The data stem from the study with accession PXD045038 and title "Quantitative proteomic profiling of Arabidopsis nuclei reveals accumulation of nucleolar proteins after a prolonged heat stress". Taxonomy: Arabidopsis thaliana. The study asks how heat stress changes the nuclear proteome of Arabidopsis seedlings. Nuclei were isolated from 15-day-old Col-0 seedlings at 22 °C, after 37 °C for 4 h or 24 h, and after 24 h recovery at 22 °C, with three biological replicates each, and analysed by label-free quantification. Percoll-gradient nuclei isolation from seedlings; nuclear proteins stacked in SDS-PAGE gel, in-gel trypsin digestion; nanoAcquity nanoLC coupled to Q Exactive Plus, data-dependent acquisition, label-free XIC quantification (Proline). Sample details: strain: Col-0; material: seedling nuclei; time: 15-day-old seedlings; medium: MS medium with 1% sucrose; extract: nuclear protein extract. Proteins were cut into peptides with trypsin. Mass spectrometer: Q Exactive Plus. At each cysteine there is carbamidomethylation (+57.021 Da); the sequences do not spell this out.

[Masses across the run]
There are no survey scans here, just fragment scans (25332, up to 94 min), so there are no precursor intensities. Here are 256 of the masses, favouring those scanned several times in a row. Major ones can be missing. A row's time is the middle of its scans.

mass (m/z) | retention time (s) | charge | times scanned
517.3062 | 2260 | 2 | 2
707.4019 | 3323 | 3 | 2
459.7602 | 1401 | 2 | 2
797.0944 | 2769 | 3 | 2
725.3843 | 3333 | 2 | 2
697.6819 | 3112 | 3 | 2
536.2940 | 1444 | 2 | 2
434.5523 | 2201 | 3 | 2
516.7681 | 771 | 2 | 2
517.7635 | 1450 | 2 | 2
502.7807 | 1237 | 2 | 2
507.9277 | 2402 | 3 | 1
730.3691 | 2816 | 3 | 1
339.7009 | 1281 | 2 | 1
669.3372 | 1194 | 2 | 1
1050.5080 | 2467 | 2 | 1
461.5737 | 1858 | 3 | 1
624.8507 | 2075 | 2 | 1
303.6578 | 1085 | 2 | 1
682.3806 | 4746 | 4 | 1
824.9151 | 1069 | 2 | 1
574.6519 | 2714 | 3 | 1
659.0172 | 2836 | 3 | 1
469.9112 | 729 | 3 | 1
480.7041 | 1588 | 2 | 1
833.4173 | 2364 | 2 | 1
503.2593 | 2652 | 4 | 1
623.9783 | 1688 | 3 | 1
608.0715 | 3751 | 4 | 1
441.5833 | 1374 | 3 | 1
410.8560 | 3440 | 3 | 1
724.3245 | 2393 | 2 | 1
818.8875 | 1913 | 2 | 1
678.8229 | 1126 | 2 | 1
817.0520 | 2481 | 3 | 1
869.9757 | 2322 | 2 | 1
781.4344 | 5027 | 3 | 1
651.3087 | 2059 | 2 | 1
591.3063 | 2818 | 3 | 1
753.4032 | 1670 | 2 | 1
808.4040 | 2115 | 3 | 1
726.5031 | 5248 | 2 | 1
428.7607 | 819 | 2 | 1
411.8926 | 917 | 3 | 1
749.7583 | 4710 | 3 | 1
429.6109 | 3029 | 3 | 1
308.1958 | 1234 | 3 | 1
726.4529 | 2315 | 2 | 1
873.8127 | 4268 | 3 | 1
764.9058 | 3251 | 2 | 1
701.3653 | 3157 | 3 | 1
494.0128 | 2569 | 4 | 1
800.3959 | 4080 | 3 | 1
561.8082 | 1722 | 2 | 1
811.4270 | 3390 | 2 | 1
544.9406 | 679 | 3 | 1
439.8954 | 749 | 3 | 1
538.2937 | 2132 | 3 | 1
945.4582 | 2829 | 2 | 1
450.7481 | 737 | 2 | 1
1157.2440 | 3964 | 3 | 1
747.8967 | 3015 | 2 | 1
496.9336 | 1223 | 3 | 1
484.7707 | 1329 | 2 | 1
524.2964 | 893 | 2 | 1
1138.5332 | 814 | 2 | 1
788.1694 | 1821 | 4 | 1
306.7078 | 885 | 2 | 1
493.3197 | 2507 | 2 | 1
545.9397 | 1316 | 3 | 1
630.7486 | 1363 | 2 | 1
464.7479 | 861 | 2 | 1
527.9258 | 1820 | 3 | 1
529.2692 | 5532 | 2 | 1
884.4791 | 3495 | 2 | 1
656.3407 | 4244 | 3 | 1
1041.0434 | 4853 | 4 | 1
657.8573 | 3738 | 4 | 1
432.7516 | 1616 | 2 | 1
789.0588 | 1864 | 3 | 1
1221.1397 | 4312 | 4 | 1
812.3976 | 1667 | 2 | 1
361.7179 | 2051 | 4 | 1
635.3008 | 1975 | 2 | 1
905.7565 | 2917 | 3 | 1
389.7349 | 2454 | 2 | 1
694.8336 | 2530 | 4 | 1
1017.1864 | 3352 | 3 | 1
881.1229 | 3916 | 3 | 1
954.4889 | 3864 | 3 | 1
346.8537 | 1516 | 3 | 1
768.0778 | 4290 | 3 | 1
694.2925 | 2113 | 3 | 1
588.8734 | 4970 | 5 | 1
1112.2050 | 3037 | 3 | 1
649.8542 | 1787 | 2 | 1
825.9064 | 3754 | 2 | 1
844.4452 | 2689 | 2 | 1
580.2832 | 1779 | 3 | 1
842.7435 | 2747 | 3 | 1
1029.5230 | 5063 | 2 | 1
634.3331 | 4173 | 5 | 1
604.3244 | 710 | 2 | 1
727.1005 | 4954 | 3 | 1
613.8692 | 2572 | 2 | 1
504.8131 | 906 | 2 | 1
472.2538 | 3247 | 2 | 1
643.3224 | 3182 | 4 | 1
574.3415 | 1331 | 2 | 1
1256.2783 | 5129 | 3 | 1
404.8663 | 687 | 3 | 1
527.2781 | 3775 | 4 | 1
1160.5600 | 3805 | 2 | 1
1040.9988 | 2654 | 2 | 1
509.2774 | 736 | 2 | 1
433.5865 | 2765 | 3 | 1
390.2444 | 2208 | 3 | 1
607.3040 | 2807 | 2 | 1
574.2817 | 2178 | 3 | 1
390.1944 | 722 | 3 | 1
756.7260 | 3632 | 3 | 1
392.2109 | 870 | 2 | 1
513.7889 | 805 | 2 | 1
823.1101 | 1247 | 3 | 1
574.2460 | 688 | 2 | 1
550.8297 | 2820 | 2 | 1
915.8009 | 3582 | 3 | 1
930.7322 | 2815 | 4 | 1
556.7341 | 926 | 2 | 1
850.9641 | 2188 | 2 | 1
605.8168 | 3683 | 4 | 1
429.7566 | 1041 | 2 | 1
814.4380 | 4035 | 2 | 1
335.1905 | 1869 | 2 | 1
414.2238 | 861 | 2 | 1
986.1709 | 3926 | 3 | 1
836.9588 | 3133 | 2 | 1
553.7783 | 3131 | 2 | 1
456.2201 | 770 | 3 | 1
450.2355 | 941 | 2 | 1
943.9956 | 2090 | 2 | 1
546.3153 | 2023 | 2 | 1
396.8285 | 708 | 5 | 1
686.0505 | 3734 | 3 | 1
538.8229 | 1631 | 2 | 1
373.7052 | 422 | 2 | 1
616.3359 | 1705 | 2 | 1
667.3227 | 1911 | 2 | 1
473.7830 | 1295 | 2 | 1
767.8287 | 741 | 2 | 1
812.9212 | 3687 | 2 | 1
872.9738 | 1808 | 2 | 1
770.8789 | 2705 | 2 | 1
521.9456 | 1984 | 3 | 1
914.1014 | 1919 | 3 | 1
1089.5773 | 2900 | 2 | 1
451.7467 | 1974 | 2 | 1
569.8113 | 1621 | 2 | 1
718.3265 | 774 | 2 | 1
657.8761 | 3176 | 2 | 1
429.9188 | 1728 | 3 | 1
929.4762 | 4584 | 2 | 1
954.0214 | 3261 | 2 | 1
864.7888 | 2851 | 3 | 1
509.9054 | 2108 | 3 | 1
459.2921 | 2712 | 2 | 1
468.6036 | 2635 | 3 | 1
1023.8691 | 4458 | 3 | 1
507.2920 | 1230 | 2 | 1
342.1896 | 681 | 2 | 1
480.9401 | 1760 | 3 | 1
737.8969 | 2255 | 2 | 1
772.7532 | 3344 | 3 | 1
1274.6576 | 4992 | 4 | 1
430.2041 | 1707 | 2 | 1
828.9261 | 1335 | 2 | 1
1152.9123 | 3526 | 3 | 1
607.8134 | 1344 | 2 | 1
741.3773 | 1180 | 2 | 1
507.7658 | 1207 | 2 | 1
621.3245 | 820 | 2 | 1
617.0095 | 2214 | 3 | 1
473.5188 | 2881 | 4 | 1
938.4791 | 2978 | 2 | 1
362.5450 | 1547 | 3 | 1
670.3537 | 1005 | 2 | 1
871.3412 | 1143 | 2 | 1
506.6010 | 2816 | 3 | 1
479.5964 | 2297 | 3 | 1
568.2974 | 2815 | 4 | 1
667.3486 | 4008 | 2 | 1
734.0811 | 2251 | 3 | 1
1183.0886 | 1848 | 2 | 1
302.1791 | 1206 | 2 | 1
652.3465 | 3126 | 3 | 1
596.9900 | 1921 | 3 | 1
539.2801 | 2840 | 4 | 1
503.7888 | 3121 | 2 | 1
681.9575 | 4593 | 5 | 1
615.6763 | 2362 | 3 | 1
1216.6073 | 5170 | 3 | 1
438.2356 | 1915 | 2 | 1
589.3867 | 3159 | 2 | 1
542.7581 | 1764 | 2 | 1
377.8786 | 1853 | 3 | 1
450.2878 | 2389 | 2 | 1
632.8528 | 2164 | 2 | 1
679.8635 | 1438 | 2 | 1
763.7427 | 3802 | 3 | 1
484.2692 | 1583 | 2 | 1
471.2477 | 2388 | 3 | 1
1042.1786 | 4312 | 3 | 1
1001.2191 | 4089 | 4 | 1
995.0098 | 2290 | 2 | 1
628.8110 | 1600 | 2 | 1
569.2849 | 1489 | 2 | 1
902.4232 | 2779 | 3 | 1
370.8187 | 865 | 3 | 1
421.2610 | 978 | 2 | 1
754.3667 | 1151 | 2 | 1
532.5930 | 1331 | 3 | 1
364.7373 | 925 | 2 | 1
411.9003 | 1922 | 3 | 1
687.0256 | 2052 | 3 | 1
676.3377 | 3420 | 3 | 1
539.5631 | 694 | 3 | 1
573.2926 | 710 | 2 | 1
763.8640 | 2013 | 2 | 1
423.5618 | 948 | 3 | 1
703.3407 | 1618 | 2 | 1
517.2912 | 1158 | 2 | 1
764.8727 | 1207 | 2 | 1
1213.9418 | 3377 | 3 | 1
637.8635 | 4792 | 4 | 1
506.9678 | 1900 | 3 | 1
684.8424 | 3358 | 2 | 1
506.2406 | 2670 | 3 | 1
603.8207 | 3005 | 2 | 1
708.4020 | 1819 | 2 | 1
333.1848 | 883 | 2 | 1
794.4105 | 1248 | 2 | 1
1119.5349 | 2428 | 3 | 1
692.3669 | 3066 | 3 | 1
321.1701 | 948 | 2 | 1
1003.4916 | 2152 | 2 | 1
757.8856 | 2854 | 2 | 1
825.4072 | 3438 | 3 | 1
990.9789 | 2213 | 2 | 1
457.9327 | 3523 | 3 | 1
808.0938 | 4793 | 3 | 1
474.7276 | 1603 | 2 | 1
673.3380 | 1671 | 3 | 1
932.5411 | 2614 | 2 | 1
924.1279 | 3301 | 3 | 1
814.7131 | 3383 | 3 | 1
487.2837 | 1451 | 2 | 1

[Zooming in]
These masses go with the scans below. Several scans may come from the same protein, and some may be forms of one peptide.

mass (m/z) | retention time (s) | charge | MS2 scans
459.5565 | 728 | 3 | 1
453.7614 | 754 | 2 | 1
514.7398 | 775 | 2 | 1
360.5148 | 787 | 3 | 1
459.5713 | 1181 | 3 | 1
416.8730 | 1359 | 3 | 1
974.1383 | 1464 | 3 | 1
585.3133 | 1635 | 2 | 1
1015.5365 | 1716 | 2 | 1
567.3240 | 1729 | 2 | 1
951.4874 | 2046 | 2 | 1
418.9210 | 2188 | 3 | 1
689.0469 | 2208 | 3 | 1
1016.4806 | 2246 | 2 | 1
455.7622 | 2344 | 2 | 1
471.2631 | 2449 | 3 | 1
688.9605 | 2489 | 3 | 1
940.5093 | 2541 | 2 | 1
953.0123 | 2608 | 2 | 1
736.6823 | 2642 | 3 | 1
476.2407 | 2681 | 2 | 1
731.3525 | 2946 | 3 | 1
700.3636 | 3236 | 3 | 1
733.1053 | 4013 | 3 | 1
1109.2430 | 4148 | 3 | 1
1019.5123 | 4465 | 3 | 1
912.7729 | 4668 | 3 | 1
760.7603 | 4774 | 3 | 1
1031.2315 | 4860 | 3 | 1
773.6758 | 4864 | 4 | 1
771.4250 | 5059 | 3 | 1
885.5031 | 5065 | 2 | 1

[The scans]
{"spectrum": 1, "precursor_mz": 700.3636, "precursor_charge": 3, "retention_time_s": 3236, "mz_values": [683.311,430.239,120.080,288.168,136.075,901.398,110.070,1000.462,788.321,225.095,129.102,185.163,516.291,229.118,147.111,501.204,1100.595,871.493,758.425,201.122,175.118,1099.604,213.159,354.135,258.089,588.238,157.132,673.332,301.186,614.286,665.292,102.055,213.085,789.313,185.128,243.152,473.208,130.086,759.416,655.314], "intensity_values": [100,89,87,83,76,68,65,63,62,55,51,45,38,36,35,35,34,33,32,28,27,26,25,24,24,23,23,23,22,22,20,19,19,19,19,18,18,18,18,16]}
Assignments:
102.055 E immonium
129.102 y_1-H2O
130.086 y_1-NH3
147.111 y_1
430.239 y_3
758.425 y_6
788.321 b_7
871.493 y_7
901.398 b_8
1000.462 b_9
1099.604 y_9
Rank 1: DRSENADLVVEISLQPWK
Certainty: high
Other candidates: none found
Source protein: Uroporphyrinogen decarboxylase 2, chloroplastic (HEME2, O22886)

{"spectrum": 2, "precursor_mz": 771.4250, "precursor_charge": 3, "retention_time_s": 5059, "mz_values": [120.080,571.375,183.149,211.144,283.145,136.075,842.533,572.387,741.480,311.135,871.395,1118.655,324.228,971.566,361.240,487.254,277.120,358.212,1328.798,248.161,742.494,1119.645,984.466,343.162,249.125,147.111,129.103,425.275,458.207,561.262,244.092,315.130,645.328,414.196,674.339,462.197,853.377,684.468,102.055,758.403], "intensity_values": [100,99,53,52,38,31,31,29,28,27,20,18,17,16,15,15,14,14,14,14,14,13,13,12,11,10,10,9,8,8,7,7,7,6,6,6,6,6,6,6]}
Assignments:
102.055 E immonium
120.080 F immonium
129.103 y_1-H2O
136.075 Y immonium
147.111 y_1
183.149 int LP-CO
211.144 int LP
244.092 int DQ
248.161 y_2
283.145 a_2
311.135 b_2
315.130 int ADQ
324.228 int LPL
358.212 int PLF
361.240 y_3
414.196 int ADQV
425.275 int PLLT
458.207 b_3
462.197 int FADQ
487.254 int PLFE
571.375 y_5
684.468 y_6
741.480 y_7
842.533 y_8
853.377 b_7-H2O
871.395 b_7
971.566 y_9
984.466 b_8
1118.655 y_10
1328.798 y_12
Rank 1: FYFADQVLPLFETGIPLLTK
Certainty: very high
Other candidates: none found
Source protein: Ribose-phosphate pyrophosphokinase 4 (PRS4, Q680A5)

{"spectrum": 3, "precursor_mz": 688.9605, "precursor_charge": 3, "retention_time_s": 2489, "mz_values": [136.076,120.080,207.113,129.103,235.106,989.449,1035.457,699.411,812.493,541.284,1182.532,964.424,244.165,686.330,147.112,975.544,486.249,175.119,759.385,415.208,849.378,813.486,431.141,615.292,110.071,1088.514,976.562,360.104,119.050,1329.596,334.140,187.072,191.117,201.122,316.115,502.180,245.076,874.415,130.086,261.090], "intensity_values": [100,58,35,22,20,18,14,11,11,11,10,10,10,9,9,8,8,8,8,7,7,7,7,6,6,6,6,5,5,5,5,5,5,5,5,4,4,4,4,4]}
Assignments:
110.071 H immonium
120.080 F immonium
129.103 y_1-H2O
130.086 y_1-NH3
136.076 Y immonium
147.112 y_1
187.072 int AD
207.113 a_2
235.106 b_2
245.076 int DE
316.115 int ADE
334.140 int DAF
360.104 int DED
415.208 y_3
431.141 int ADED
486.249 y_4
615.292 y_5
686.330 y_6
849.378 y_7
964.424 y_8
1035.457 y_9
1182.532 y_10
1329.596 y_11
Rank 1: YAADEDAFFADYAEAHMK
Certainty: very high
Other candidates: none found
Source protein: L-ascorbate peroxidase 1, cytosolic (APX1, Q05431)

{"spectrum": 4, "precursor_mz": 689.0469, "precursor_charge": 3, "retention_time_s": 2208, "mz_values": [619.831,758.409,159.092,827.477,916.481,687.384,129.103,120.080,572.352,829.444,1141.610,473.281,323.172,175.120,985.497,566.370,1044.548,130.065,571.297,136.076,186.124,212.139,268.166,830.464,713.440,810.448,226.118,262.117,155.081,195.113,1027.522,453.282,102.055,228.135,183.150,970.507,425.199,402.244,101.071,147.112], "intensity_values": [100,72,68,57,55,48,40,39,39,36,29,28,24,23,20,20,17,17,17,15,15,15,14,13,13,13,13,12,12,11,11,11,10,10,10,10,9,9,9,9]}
Assignments:
101.071 Q immonium
120.080 F immonium
155.081 int GP
175.120 y_1
186.124 b_2
195.113 int PP
226.118 b_3-NH3
228.135 int QV
262.117 int FN
268.166 int GPI
323.172 b_4-NH3
402.244 y_3
453.282 b_5
473.281 y_4
566.370 b_6
571.297 y_11 2+
572.352 y_5
619.831 y_12 2+
687.384 y_6
713.440 b_7
758.409 y_7
810.448 b_8-NH3
827.477 b_8
829.444 y_8
916.481 y_9
1027.522 y_10-NH3
1044.548 y_10
1141.610 y_11
Rank 1: GKGPIIFNPPQSAADVAQVR
Certainty: very high
Other candidates: none found
Source protein: Uroporphyrinogen decarboxylase 2, chloroplastic (HEME2, O22886)

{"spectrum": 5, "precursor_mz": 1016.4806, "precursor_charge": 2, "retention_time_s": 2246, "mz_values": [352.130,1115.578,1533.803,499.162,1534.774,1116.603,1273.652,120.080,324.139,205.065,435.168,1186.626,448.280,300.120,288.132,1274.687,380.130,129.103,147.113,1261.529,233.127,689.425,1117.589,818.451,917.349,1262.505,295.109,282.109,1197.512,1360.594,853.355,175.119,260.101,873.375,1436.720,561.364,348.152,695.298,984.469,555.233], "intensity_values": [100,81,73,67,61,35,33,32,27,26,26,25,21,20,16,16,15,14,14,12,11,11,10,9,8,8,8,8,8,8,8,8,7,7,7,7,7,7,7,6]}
Assignments:
120.080 F immonium
129.103 y_1-H2O
147.113 y_1
205.065 b_2
288.132 b_3-CH4SO
295.109 int FM(+15.99)
324.139 a_3
348.152 int PYS
352.130 b_3
435.168 b_4-CH4SO
448.280 y_4
499.162 b_4
561.364 y_5
689.425 y_7
818.451 y_8
853.355 b_8-CH4SO
917.349 b_8
984.469 precursor-CH4SO 2+
1115.578 y_11
1186.626 y_12
1273.652 y_13
1436.720 y_14
1533.803 y_15
Rank 1: M(+15.99)GFM(+15.99)PYSAPAEEGAISTLK
Certainty: very high
Other candidates: none found
Source protein: Probable elongation factor 1-gamma 1 (At1g09640, O04487)

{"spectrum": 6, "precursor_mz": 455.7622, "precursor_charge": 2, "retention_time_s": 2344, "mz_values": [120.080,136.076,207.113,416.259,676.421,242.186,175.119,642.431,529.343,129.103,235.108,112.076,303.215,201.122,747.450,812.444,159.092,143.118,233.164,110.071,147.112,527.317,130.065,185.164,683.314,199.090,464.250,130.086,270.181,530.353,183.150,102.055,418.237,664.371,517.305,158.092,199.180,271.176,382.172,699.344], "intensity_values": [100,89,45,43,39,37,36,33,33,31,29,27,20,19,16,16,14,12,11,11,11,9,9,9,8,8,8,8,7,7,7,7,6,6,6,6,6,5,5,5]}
Assignments:
120.080 F immonium
136.076 Y immonium
158.092 y_1-NH3
175.119 y_1
207.113 a_2
235.108 b_2
271.176 y_2-NH3
382.172 b_3
416.259 y_4
529.343 y_5
676.421 y_6
747.450 y_7
Rank 1: YAFLGALR
Certainty: very high
Other candidates: none found
Source protein: NADH-ubiquinone oxidoreductase chain 1 (ND1, P92558)

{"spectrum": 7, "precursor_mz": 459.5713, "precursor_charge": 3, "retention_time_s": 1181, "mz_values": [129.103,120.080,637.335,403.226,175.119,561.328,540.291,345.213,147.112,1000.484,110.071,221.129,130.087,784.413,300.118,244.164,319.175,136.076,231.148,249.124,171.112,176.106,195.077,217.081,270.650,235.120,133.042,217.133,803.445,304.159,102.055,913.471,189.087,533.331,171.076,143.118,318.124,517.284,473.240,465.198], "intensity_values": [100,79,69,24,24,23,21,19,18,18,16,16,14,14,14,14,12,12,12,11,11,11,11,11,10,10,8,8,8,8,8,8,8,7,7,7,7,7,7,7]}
Assignments:
102.055 E immonium
110.071 H immonium
120.080 F immonium
171.076 int TS-H2O
175.119 y_1
189.087 int TS
217.081 int SE
221.129 int FT-CO
235.120 int PH
249.124 int FT
270.650 y_4 2+
304.159 y_2
319.175 y_5 2+
403.226 y_3
465.198 int FTSE
540.291 y_4
637.335 y_5
784.413 y_6
1000.484 y_8
Rank 1: KFTSEFPHVER
Certainty: very high
Other candidates: none found
Source protein: Probable elongation factor 1-gamma 1 (At1g09640, O04487)

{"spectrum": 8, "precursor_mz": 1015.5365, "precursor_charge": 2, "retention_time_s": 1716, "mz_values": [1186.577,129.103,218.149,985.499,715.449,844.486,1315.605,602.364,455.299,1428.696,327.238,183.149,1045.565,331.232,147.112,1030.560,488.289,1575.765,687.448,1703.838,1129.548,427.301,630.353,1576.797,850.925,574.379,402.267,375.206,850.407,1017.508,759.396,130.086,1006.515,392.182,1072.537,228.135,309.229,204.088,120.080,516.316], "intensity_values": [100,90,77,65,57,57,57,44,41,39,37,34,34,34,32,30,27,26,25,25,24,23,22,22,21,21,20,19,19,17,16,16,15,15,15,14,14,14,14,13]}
Assignments:
120.080 F immonium
129.103 y_1-H2O
130.086 y_1-NH3
147.112 y_1
218.149 y_2
228.135 int VGA
309.229 b_3-H2O
327.238 b_3
331.232 y_3
402.267 y_4
427.301 a_5
455.299 b_5
516.316 y_5
602.364 b_6
630.353 y_6
715.449 b_7
759.396 y_7
844.486 b_8
850.407 b_17 2+
985.499 y_9
1006.515 precursor-H2O 2+
1045.565 b_11
1072.537 y_10
1129.548 y_11
1186.577 y_12
1315.605 y_13
1428.696 y_14
1575.765 y_15
1703.838 y_17
Rank 1: KVVGAFLEGGSPEENNAIAK
Certainty: very high
Other candidates: none found
Source protein: Monodehydroascorbate reductase 2 (MDAR2, Q93WJ8)

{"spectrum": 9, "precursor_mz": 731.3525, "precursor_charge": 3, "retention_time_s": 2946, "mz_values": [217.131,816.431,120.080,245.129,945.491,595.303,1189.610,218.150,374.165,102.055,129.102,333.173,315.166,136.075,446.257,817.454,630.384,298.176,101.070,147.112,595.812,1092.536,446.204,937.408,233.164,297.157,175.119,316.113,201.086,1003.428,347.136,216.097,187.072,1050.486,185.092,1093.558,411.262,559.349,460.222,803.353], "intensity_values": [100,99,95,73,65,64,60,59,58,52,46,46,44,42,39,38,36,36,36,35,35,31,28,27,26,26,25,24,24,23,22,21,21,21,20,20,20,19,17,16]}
Assignments:
101.070 Q immonium
102.055 E immonium
120.080 F immonium
129.102 y_1-H2O
147.112 y_1
187.072 int DA
201.086 int AE
216.097 int SQ
218.150 y_2
245.129 int MI
297.157 b_3-H2O
315.166 b_3
316.113 int EDA
333.173 y_3
347.136 int SQM
374.165 int EPF
446.204 b_4
446.257 y_4
460.222 int SQMI
559.349 y_5
595.303 y_11 2+
630.384 y_6
803.353 b_7
816.431 y_8
945.491 y_9
1003.428 b_9
1092.536 y_10
1189.610 y_11
Rank 1: VSQMIEDAEPFEGEALLDAK
Certainty: very high
Other candidates: none found
Source protein: Probable elongation factor 1-gamma 1 (At1g09640, O04487) (or a close relative)

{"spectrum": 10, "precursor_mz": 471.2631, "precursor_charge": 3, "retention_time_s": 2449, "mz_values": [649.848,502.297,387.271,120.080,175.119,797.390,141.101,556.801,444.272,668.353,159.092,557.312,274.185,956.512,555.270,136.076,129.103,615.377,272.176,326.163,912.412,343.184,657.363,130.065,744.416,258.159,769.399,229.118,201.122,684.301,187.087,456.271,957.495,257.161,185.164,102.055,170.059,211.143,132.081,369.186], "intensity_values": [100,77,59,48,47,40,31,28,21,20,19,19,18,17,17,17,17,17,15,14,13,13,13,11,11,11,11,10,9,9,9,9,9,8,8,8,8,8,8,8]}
Assignments:
102.055 E immonium
159.092 W immonium
175.119 y_1
201.122 int LD-CO
229.118 int LD
257.161 y_2-NH3
272.176 a_2
274.185 y_2
326.163 b_5-NH3 2+
343.184 int WR
369.186 int RPD
387.271 y_3
456.271 b_3
502.297 y_4
555.270 int WRPD
556.801 y_9 2+
615.377 y_5
649.848 y_10 2+
668.353 b_5
744.416 y_6
769.399 a_6
797.390 b_6
956.512 y_8
Rank 1: LWRPDELDLVR
Certainty: very high
Other candidates: none found
Source protein: WD repeat-containing protein VIP3 (VIP3, Q9SZQ5)

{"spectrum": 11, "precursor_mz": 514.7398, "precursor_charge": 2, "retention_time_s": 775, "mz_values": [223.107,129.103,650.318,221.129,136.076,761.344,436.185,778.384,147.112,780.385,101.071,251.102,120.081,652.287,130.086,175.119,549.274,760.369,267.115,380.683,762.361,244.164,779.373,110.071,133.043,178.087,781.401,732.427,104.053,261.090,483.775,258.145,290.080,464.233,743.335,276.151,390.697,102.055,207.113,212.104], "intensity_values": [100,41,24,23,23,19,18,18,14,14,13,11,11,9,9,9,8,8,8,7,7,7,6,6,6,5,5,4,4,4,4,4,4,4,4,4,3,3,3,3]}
Assignments:
101.071 Q immonium
102.055 E immonium
129.103 y_1-H2O
130.086 y_1-NH3
133.043 C(cam) immonium
136.076 Y immonium
147.112 y_1
223.107 a_2
251.102 b_2
258.145 y_2-H2O
276.151 y_2
290.080 int CE
380.683 y_6-H2O 2+
436.185 y_3
549.274 y_4
650.318 y_5
760.369 y_6-H2O
761.344 y_6-NH3
778.384 y_6
Rank 1: SYQTLCEK
Certainty: very high
Other candidates: none found
Source protein: Uroporphyrinogen decarboxylase 2, chloroplastic (HEME2, O22886)

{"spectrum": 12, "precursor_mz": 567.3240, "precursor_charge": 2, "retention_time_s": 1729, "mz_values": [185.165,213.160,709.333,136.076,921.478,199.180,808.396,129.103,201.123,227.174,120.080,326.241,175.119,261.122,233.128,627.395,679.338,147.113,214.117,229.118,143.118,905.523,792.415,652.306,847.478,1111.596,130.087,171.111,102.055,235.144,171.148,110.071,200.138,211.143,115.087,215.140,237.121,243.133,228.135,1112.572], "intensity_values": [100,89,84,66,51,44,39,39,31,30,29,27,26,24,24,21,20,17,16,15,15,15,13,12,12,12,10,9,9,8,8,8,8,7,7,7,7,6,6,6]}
Assignments:
175.119 y_1
185.165 a_2
213.160 b_2
326.241 b_3
652.306 y_6
709.333 y_7
808.396 y_8
921.478 y_9
Rank 1: LVLVGSTGTMR
Certainty: very high
Other candidates: none found
Source protein: Translocase of chloroplast 159, chloroplastic (TOC159, O81283)

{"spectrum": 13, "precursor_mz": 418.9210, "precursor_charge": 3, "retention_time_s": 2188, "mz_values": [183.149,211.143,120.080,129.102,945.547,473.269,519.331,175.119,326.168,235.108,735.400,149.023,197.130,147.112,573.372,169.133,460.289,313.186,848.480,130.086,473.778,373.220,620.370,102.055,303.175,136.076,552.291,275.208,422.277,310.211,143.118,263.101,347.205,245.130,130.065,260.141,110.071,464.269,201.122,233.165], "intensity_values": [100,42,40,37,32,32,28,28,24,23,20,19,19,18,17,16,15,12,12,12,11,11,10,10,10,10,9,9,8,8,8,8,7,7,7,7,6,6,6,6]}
Assignments:
120.080 F immonium
129.102 y_1-H2O
130.086 y_1-NH3
147.112 y_1
169.133 a_2
197.130 b_2
275.208 y_2
310.211 b_3
326.168 int PLD
373.220 int PFK
422.277 y_3
464.269 y_8-H2O 2+
473.269 y_8 2+
519.331 y_4
620.370 y_5
735.400 y_6
848.480 y_7
945.547 y_8
Rank 1: VPLPLDTPFKK
Certainty: very high
Other candidates: none found
Source protein: Subtilisin-like protease SBT4.1 (SBT4.1, F4IG09)

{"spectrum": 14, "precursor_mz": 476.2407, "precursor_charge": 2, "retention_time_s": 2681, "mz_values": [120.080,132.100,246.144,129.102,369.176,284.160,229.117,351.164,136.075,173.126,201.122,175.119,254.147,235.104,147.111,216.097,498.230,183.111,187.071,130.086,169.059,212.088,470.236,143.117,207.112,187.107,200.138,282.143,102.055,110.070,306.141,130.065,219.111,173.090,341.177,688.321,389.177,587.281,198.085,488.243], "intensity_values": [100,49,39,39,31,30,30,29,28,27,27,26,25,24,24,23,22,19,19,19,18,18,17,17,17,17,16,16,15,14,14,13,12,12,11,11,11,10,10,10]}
Assignments:
102.055 a_1
120.080 F immonium
132.100 y_1
169.059 b_2-H2O
187.071 b_2
229.117 y_2-NH3
246.144 y_2
282.143 b_3-H2O
369.176 b_4-H2O
587.281 b_6-H2O
688.321 b_7-H2O
Rank 1: EGLSFATNI
Certainty: high
Other candidates: none found
Source protein: Monodehydroascorbate reductase 2 (MDAR2, Q93WJ8)

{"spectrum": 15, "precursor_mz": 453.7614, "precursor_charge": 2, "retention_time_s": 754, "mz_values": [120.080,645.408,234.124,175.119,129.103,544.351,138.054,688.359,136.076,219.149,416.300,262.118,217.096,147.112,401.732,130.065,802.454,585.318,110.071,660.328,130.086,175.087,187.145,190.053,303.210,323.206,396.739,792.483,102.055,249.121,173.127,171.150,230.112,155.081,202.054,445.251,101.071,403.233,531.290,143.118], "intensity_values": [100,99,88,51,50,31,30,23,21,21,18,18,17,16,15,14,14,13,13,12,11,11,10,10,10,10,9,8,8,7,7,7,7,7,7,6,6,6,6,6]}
Assignments:
101.071 Q immonium
120.080 F immonium
175.119 y_1
230.112 int TQ
234.124 a_2
262.118 b_2
303.210 y_2
323.206 y_5 2+
396.739 y_6 2+
416.300 y_3
445.251 precursor-NH3 2+
544.351 y_4
645.408 y_5
792.483 y_6
Rank 1: NFTQIKR
Certainty: very high
Other candidates: none found
Source protein: Uroporphyrinogen decarboxylase 2, chloroplastic (HEME2, O22886)

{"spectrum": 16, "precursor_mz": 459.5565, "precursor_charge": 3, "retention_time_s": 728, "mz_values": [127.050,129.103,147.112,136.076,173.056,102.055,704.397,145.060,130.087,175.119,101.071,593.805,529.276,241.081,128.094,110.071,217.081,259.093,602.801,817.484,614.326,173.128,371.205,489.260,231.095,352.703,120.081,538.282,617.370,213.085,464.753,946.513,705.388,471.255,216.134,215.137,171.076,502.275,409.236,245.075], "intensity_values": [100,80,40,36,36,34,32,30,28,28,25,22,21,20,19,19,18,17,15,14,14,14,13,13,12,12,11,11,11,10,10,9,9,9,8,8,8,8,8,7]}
Assignments:
102.055 E immonium
129.103 y_1-H2O
130.087 y_1-NH3
145.060 a_2
147.112 y_1
173.056 b_2
352.703 y_6 2+
409.236 y_7 2+
464.753 y_8-H2O 2+
471.255 y_4-H2O
489.260 y_4
529.276 y_9-H2O 2+
538.282 y_9 2+
593.805 y_10-H2O 2+
602.801 y_10 2+
617.370 y_5
704.397 y_6
817.484 y_7
946.513 y_8
Rank 1: GDEEELSKENVK
Certainty: very high
Other candidates: none found
Source protein: Oxygen-evolving enhancer protein 1-2, chloroplastic (PSBO2, Q9S841)

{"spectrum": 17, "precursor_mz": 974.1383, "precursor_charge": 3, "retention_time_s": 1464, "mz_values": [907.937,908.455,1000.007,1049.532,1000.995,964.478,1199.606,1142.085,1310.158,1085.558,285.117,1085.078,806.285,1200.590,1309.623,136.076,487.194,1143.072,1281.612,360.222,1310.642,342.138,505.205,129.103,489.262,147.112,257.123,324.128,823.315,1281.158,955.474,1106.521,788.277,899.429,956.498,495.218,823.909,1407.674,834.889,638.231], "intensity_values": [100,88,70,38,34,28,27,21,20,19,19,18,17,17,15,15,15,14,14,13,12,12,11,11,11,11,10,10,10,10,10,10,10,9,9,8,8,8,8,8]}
Assignments:
129.103 y_1-H2O
136.076 Y immonium
147.112 y_1
285.117 b_4-H2O
342.138 b_5-H2O
360.222 y_3
489.262 y_4
505.205 b_6-H2O
638.231 b_7
806.285 b_9-NH3
823.315 b_9
823.909 y_15 2+
899.429 y_17-NH3 2+
907.937 y_17 2+
955.474 y_18-H2O 2+
964.478 y_18 2+
1000.007 y_19 2+
1049.532 y_20 2+
1085.078 y_21 2+
1106.521 b_12
1142.085 y_22 2+
1199.606 y_23 2+
1309.623 y_25 2+
Rank 1: GGSTGYDNAVALPAGGRGDEEELSKENVK
Certainty: high
Other candidates: none found
Source protein: Oxygen-evolving enhancer protein 1-2, chloroplastic (PSBO2, Q9S841)

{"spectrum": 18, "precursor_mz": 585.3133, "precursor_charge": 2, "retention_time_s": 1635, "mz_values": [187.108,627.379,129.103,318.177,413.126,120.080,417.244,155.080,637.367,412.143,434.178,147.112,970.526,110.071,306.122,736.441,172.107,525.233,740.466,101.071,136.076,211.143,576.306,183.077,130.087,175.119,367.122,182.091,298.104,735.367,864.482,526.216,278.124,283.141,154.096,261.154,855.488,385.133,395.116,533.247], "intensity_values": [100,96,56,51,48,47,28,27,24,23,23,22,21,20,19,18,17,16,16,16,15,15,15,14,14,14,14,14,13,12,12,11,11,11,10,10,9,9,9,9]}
Assignments: no ion series assigned
Rank 1: unassigned

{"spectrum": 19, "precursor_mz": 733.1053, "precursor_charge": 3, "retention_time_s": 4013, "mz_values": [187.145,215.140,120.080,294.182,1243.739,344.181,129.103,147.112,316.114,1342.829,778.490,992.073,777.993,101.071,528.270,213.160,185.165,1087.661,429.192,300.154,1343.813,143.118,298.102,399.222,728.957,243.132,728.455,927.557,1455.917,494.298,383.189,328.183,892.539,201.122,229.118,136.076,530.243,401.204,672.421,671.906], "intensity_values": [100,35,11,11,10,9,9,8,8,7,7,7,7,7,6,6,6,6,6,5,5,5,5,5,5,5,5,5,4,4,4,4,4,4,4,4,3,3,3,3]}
Assignments:
120.080 F immonium
129.103 y_1-H2O
147.112 y_1
185.165 int IV-CO
187.145 a_2
201.122 int IS
213.160 int IV
215.140 b_2
229.118 int DI
243.132 int LE
294.182 y_2
298.102 int EAD-H2O
300.154 int ADI
316.114 int EAD
344.181 b_3
399.222 int ADIV
494.298 y_4
530.243 b_5
671.906 y_13 2+
728.455 y_14 2+
728.957 y_14 2+ isotope
777.993 y_15 2+
778.490 y_15 2+ isotope
927.557 y_18 2+
992.073 y_19 2+
1087.661 y_10
1243.739 y_12
1342.829 y_13
1455.917 y_14
Rank 1: TLEADIVIVGVGGRPIISLFK
Certainty: very high
Other candidates: none found
Source protein: Monodehydroascorbate reductase 2 (MDAR2, Q93WJ8)

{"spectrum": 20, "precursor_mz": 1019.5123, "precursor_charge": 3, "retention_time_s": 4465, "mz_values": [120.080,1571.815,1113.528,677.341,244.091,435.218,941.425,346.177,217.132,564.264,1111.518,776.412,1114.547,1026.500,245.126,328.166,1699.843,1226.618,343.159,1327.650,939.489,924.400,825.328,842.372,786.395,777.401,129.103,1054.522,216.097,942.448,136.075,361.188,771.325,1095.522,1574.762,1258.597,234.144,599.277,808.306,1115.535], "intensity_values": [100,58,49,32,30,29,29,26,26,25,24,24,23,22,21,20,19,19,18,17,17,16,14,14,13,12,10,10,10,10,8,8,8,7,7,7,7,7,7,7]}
Assignments:
120.080 F immonium
129.103 y_1-H2O
136.075 Y immonium
216.097 a_2
217.132 int PF-CO
234.144 y_2
244.091 b_2
245.126 int PF
328.166 int PFT-H2O
343.159 b_3
346.177 int PFT
435.218 y_5
564.264 y_6
677.341 y_7
771.325 b_7
776.412 y_8
777.401 y_15-H2O 2+
786.395 y_15 2+
825.328 b_8-NH3
842.372 b_8
924.400 b_9-NH3
939.489 y_9
941.425 b_9
1026.500 y_10
1054.522 b_10
1095.522 y_11-H2O
1111.518 b_11
1113.528 y_11
1226.618 y_12
1258.597 b_12
1327.650 y_13
1571.815 y_15
1699.843 y_17
Rank 1: NEVNNEAAVLGFVGAPFTLSSYVIEGGSSK
Certainty: very high
Other candidates: none found
Source protein: Uroporphyrinogen decarboxylase 2, chloroplastic (HEME2, O22886)

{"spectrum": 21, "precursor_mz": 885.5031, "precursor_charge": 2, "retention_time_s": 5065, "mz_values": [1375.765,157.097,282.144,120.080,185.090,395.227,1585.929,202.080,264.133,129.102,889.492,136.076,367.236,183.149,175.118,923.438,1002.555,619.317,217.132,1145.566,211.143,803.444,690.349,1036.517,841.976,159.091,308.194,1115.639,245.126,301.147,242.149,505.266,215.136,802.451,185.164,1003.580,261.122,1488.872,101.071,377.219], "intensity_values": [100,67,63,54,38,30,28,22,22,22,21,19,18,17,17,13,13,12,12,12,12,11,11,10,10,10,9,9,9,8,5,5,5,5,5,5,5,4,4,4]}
Assignments:
101.071 Q immonium
136.076 Y immonium
157.097 a_2
159.091 W immonium
175.118 y_1
183.149 int PL-CO
185.090 b_2
211.143 int PL
242.149 int LQ
245.126 y_2-NH3
261.122 int PY
264.133 b_3-H2O
282.144 b_3
308.194 int PPL
377.219 b_4-H2O
395.227 b_4
802.451 y_6
841.976 y_14 2+
889.492 y_7
1002.555 y_8
1115.639 y_9
1375.765 y_11
1488.872 y_12
1585.929 y_13
Rank 1: SPPLPYLLSWLLQSR
Certainty: very high
Other candidates: none found
Source protein: Translocase of chloroplast 159, chloroplastic (TOC159, O81283)

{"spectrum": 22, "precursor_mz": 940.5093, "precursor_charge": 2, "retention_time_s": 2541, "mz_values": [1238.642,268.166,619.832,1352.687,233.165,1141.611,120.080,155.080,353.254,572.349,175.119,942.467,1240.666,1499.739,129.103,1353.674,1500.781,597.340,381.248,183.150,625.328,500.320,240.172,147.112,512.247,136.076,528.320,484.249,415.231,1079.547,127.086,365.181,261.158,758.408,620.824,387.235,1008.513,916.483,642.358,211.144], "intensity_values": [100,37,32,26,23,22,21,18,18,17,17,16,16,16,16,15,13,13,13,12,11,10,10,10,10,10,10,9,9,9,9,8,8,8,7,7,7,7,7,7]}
Against scan 4, the neutral mass is about 185.11 Da lighter. Recurring here: scan 4's y_1, y_5, y_7, y_9, y_11 and y_12 2+. Shifted by that mass: that scan's b_5 to 268.166 (b_3 here), b_6 to 381.248 (b_4 here), b_7 to 528.320 (b_5 here), b_8 to 642.358 (b_6 here).
Assignments:
120.080 F immonium
127.086 a_2
155.080 b_2
175.119 y_1
183.150 int PI-CO
211.144 int PI
233.165 int IF-CO
240.172 a_3
261.158 int IF
268.166 b_3
353.254 a_4
381.248 b_4
500.320 a_5
528.320 b_5
572.349 y_5
619.832 y_12 2+
625.328 b_6-NH3
642.358 b_6
758.408 y_7
916.483 y_9
1141.611 y_11
1238.642 y_12
1352.687 y_13
1499.739 y_14
Rank 1: GPIIFNPPQSAADVAQVR
Certainty: very high
Other candidates: none found
Source protein: Uroporphyrinogen decarboxylase 2, chloroplastic (HEME2, O22886)

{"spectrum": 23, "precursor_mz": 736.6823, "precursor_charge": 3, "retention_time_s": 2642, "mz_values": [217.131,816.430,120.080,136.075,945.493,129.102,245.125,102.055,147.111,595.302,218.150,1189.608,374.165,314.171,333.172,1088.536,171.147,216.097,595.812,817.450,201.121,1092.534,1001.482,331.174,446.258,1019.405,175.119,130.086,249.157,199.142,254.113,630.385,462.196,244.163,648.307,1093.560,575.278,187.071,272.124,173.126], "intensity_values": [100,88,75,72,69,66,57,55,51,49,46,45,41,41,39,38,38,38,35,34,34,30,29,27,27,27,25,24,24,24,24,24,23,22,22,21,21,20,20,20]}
Against scan 9, this peptide measures about 15.99 Da heavier. The peaks in common include that scan's y_3, y_4, y_6, y_8, y_9, y_10, y_11 and y_11 2+. Shifted by that mass: that scan's b_4 to 462.196, b_9 to 1019.405.
Assignments:
102.055 E immonium
120.080 F immonium
129.102 y_1-H2O
130.086 y_1-NH3
147.111 y_1
201.121 y_2-NH3
218.150 y_2
333.172 y_3
374.165 int EPF
446.258 y_4
462.196 b_4
575.278 b_5
595.302 y_11 2+
630.385 y_6
816.430 y_8
945.493 y_9
1019.405 b_9
1092.534 y_10
1189.608 y_11
Rank 1: VSQM(+15.99)IEDAEPFEGEALLDAK
Certainty: very high
Other candidates: none found
Source protein: Probable elongation factor 1-gamma 1 (At1g09640, O04487) (or a close relative)

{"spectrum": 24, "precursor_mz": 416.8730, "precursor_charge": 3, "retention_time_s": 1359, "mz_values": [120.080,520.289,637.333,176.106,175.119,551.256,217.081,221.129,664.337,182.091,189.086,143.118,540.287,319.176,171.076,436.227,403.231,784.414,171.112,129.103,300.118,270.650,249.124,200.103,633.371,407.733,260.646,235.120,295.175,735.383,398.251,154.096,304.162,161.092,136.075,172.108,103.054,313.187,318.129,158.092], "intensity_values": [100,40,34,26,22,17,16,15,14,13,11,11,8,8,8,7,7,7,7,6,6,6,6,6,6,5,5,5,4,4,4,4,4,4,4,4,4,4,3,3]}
Relative to scan 7, the neutral mass is about 128.09 Da lighter. The peaks in common include scan 7's y_1, y_2, y_3, y_4, y_4 2+, y_5 2+ and y_6.
Assignments:
120.080 F immonium
158.092 y_1-NH3
161.092 int TS-CO
171.076 int TS-H2O
175.119 y_1
189.086 int TS
217.081 int SE
221.129 a_2
235.120 int PH
249.124 b_2
270.650 y_4 2+
300.118 int TSE-H2O
304.162 y_2
318.129 int TSE
319.176 y_5 2+
403.231 y_3
540.287 y_4
784.414 y_6
Rank 1: FTSEFPHVER
Certainty: very high
Other candidates: none found
Source protein: Probable elongation factor 1-gamma 1 (At1g09640, O04487)

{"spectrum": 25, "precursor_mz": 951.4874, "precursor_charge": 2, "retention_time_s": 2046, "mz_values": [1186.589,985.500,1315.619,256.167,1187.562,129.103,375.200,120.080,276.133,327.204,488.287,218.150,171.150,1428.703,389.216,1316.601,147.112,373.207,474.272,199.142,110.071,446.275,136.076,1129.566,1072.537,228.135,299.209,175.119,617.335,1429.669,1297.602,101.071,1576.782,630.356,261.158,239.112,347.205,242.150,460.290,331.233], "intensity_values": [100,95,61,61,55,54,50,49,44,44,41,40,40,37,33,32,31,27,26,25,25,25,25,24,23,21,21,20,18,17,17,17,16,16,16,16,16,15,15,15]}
Relative to scan 8, this peptide measures about 128.10 Da lighter. Recurring here: scan 8's y_3, y_6, y_9, y_10, y_11, y_12, y_13 and y_14. Moved by the same mass: that scan's b_3 to 199.142 (b_2 here), b_5 to 327.204 (b_4 here), b_6 to 474.272 (b_5 here).
Assignments:
120.080 F immonium
129.103 y_1-H2O
147.112 y_1
171.150 a_2
199.142 b_2
218.150 y_2
228.135 int VGA
256.167 b_3
261.158 int FL
276.133 int GAF
299.209 a_4
327.204 b_4
331.233 y_3
446.275 a_5
474.272 b_5
630.356 y_6
985.500 y_9
1072.537 y_10
1129.566 y_11
1186.589 y_12
1297.602 y_13-H2O
1315.619 y_13
1428.703 y_14
Rank 1: VVGAFLEGGSPEENNAIAK
Certainty: very high
Other candidates: none found
Source protein: Monodehydroascorbate reductase 2 (MDAR2, Q93WJ8)

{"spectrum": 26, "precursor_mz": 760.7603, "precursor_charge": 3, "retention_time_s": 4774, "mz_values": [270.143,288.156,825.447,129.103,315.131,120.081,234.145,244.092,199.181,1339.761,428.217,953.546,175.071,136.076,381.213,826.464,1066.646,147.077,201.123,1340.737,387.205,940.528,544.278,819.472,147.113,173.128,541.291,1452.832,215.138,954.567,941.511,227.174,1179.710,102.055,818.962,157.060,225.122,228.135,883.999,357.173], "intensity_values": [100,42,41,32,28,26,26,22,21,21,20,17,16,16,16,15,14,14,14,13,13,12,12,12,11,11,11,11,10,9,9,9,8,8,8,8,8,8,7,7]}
Assignments:
102.055 E immonium
120.081 F immonium
129.103 y_1-H2O
136.076 Y immonium
147.077 a_2
147.113 y_1
157.060 b_2-H2O
173.128 int SL-CO
175.071 b_2
199.181 int LL-CO
201.123 int SL
227.174 int LL
228.135 int LN
234.145 y_2
244.092 int NE
270.143 b_3-H2O
288.156 b_3
315.131 int NEA
381.213 y_3
387.205 int LIC
428.217 int LNEA
544.278 y_4
825.447 y_7
940.528 y_16 2+
953.546 y_8
1066.646 y_9
1179.710 y_10
1339.761 y_11
1452.832 y_12
Rank 1: SSLLNEALICLLKPALYFSK
Certainty: very high
Other candidates: none found
Source protein: Annexin D4 (ANN4, Q9ZVJ6)

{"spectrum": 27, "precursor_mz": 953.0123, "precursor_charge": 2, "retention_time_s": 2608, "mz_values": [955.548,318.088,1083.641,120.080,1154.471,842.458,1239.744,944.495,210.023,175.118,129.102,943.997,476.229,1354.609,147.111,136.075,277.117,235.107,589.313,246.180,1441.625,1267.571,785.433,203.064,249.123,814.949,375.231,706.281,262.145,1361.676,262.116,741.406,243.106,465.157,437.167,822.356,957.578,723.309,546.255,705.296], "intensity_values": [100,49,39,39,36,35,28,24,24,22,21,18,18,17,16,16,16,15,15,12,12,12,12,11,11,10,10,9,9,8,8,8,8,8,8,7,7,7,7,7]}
Assignments:
120.080 F immonium
175.118 y_1
243.106 int NQ
249.123 a_2
262.116 int FN
262.145 y_2
277.117 b_2
375.231 y_3
705.296 b_6-H2O
706.281 b_6-NH3
723.309 b_6
741.406 y_14 2+
814.949 y_15 2+
822.356 b_7
943.997 precursor-H2O 2+
944.495 precursor-NH3 2+
955.548 y_9
1083.641 y_10
1239.744 y_12
Rank 1: EFFNQGVKPGELAIISR
Certainty: high
Other candidates: none found
Source protein: Monodehydroascorbate reductase 2 (MDAR2, Q93WJ8)

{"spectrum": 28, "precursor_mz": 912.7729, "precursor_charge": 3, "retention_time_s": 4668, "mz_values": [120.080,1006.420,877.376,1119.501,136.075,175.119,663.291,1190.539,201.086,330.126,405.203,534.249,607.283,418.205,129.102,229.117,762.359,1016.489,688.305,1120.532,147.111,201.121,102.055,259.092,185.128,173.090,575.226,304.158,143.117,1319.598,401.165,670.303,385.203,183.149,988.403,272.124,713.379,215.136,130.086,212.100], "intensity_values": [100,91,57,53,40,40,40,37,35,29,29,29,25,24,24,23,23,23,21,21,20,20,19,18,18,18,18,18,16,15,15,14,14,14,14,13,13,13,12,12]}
Assignments: no ion series assigned
Rank 1: unassigned

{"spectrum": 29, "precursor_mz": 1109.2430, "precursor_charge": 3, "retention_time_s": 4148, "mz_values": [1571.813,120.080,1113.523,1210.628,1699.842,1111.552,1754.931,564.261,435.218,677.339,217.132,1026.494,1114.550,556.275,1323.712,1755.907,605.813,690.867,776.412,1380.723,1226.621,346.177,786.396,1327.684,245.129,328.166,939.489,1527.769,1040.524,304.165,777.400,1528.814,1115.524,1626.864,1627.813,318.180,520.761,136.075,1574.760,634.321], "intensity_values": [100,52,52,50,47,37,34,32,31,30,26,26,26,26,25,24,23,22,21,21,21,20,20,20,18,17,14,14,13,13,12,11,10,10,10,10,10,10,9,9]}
Relative to scan 20, this peptide measures about 269.19 Da heavier. Shared peaks include that scan's y_8, y_9, y_10, y_11, y_12, y_15, y_15 2+ and y_17. Moved by the same mass: scan 20's b_7 to 1040.524 (b_9 here), b_8 to 1111.552 (b_10 here), b_9 to 1210.628 (b_11 here), b_10 to 1323.712 (b_12 here), b_11 to 1380.723 (b_13 here).
Assignments:
120.080 F immonium
136.075 Y immonium
217.132 int PF-CO
245.129 int PF
304.165 int GFV
318.180 int LGF
328.166 int PFT-H2O
346.177 int PFT
435.218 y_5
520.761 b_9 2+
556.275 b_10 2+
564.261 y_6
605.813 b_11 2+
677.339 y_7
690.867 b_13 2+
776.412 y_8
777.400 y_15-H2O 2+
786.396 y_15 2+
939.489 y_9
1026.494 y_10
1040.524 b_9
1111.552 b_10
1113.523 y_11
1210.628 b_11
1226.621 y_12
1323.712 b_12
1327.684 y_13
1380.723 b_13
1527.769 b_14
1571.813 y_15
1626.864 b_15
1699.842 y_17
1754.931 b_17
Rank 1: LRNEVNNEAAVLGFVGAPFTLSSYVIEGGSSK
Certainty: very high
Other candidates: none found
Source protein: Uroporphyrinogen decarboxylase 2, chloroplastic (HEME2, O22886)

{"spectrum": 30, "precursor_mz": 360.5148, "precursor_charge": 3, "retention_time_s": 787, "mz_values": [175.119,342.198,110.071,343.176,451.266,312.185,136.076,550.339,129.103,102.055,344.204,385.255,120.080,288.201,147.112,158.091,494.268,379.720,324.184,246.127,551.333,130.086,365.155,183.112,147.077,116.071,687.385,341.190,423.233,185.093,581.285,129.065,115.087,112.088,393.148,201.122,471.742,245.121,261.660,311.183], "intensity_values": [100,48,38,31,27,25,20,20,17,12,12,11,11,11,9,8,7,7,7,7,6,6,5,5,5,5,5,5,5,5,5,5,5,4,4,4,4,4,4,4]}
Assignments:
110.071 H immonium
112.088 R-NH3 immonium
136.076 Y immonium
158.091 y_1-NH3
175.119 y_1
288.201 y_2
344.204 y_5 2+
379.720 y_6 2+
393.148 b_4
423.233 y_7 2+
451.266 y_3
550.339 y_4
687.385 y_5
Rank 1: M(+15.99)SSAHVYLR
Certainty: very high
Other candidates: none found
Source protein: hypothetical protein (AT9943_LOCUS18895, A0A7G2F741)

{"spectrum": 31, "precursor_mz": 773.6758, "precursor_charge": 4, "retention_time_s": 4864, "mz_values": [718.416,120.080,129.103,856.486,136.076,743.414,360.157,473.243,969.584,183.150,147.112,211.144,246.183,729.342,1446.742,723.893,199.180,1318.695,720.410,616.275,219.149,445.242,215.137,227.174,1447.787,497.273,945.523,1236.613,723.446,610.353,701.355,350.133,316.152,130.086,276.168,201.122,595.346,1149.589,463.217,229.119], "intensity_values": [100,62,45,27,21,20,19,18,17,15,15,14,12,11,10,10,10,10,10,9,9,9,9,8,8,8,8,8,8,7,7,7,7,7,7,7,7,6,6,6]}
Assignments:
120.080 F immonium
129.103 y_1-H2O
130.086 y_1-NH3
147.112 y_1
183.150 int PL-CO
199.180 int IL-CO
201.122 int LS
211.144 int PL
215.137 int LT
219.149 a_2
227.174 int IL
229.119 int DI
246.183 y_2
276.168 int FK
350.133 int FSD
463.217 int LFSD
595.346 int PDGVIL
616.275 int PLSGM(+15.99)N
718.416 y_6
723.893 y_13 2+
743.414 b_7
856.486 b_8
945.523 y_8
969.584 b_9
1149.589 y_10
1236.613 y_11
1318.695 b_12
1446.742 y_13
Rank 1: VFKPDGVILFSDILTPLSGM(+15.99)NIPFDIVK
Certainty: high
Other candidates: none found
Source protein: Uroporphyrinogen decarboxylase 2, chloroplastic (HEME2, O22886)

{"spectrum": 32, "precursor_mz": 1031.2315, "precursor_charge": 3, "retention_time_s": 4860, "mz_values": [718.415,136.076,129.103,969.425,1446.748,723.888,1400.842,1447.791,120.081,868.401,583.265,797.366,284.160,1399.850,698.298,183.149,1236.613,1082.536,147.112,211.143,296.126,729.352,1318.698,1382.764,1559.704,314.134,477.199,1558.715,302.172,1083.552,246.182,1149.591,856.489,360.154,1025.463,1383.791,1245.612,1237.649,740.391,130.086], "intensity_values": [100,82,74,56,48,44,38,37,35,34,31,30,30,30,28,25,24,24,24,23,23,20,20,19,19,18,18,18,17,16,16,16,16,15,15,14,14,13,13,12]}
The same neutral mass as scan 31, in a different charge state and at about the same time. Recurring here: that scan's b_12, y_1, y_2, y_6, y_10, y_11, y_13 and y_13 2+.
Assignments:
120.081 F immonium
129.103 y_1-H2O
130.086 y_1-NH3
147.112 y_1
246.182 y_2
360.154 int PFD
718.415 y_6
723.888 y_13 2+
856.489 b_8
1149.591 y_10
1236.613 y_11
1318.698 b_12
1382.764 y_13-CH4SO
1446.748 y_13
Rank 1: VFKPDGVILFSDILTPLSGM(+15.99)NIPFDIVK
Certainty: high
Other candidates: none found
Source protein: Uroporphyrinogen decarboxylase 2, chloroplastic (HEME2, O22886)

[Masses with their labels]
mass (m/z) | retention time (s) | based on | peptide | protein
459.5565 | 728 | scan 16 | GDEEELSKENVK | PSBO2
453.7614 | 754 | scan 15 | NFTQIKR | HEME2
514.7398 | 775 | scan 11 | SYQTLCEK | HEME2
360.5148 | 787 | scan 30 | M(+15.99)SSAHVYLR | hypothetical protein (A0A7G2F741)
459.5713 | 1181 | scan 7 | KFTSEFPHVER | At1g09640
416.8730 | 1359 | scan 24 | FTSEFPHVER | At1g09640
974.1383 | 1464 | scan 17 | GGSTGYDNAVALPAGGRGDEEELSKENVK | PSBO2
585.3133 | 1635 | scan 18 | unknown | -
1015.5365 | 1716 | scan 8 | KVVGAFLEGGSPEENNAIAK | MDAR2
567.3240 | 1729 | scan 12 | LVLVGSTGTMR | TOC159
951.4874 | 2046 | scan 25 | VVGAFLEGGSPEENNAIAK | MDAR2
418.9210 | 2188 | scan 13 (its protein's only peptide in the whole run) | VPLPLDTPFKK | SBT4.1 (rests on one peptide)
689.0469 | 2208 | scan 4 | GKGPIIFNPPQSAADVAQVR | HEME2
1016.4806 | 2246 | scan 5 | M(+15.99)GFM(+15.99)PYSAPAEEGAISTLK | At1g09640
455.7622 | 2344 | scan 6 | YAFLGALR | ND1
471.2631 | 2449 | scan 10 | LWRPDELDLVR | VIP3
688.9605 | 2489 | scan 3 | YAADEDAFFADYAEAHMK | APX1
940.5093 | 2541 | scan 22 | GPIIFNPPQSAADVAQVR | HEME2
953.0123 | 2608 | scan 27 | EFFNQGVKPGELAIISR | MDAR2
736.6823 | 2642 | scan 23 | VSQM(+15.99)IEDAEPFEGEALLDAK | At1g09640 (or a close relative)
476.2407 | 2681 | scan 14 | EGLSFATNI | MDAR2
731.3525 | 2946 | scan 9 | VSQMIEDAEPFEGEALLDAK | At1g09640 (or a close relative)
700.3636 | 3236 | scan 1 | DRSENADLVVEISLQPWK | HEME2
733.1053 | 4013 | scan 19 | TLEADIVIVGVGGRPIISLFK | MDAR2
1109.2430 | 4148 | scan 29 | LRNEVNNEAAVLGFVGAPFTLSSYVIEGGSSK | HEME2
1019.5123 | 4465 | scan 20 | NEVNNEAAVLGFVGAPFTLSSYVIEGGSSK | HEME2
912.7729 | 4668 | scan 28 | unknown | -
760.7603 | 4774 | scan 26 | SSLLNEALICLLKPALYFSK | ANN4
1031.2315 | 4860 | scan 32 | VFKPDGVILFSDILTPLSGM(+15.99)NIPFDIVK | HEME2
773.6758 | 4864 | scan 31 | VFKPDGVILFSDILTPLSGM(+15.99)NIPFDIVK | HEME2
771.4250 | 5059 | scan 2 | FYFADQVLPLFETGIPLLTK | PRS4
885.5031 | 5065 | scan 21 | SPPLPYLLSWLLQSR | TOC159

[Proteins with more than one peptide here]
- Scans 1, 4, 11, 15, 20, 22, 29, 31 and 32: 8 peptides of Uroporphyrinogen decarboxylase 2, chloroplastic (HEME2, O22886). These scans cover residues 82-89, 95-160 and 178-216 of its 394 residues.
- Scans 5, 7, 9, 23 and 24: 4 peptides of Probable elongation factor 1-gamma 1 (At1g09640, O04487). These scans cover residues 117-135, 178-188 and 392-411 of its 414 residues. 1 of the peptides could also come from a close relative.
- Scans 8, 14, 19, 25 and 27: 5 peptides of Monodehydroascorbate reductase 2 (MDAR2, Q93WJ8). These scans cover residues 24-40, 250-270, 391-410 and 427-435 of its 435 residues.
- Scans 12 and 21: 2 peptides of Translocase of chloroplast 159, chloroplastic (TOC159, O81283). These scans cover residues 1095-1109 and 1381-1391 of its 1503 residues.
- Scans 16 and 17: 2 peptides of Oxygen-evolving enhancer protein 1-2, chloroplastic (PSBO2, Q9S841). These scans cover residues 247-275 of its 331 residues.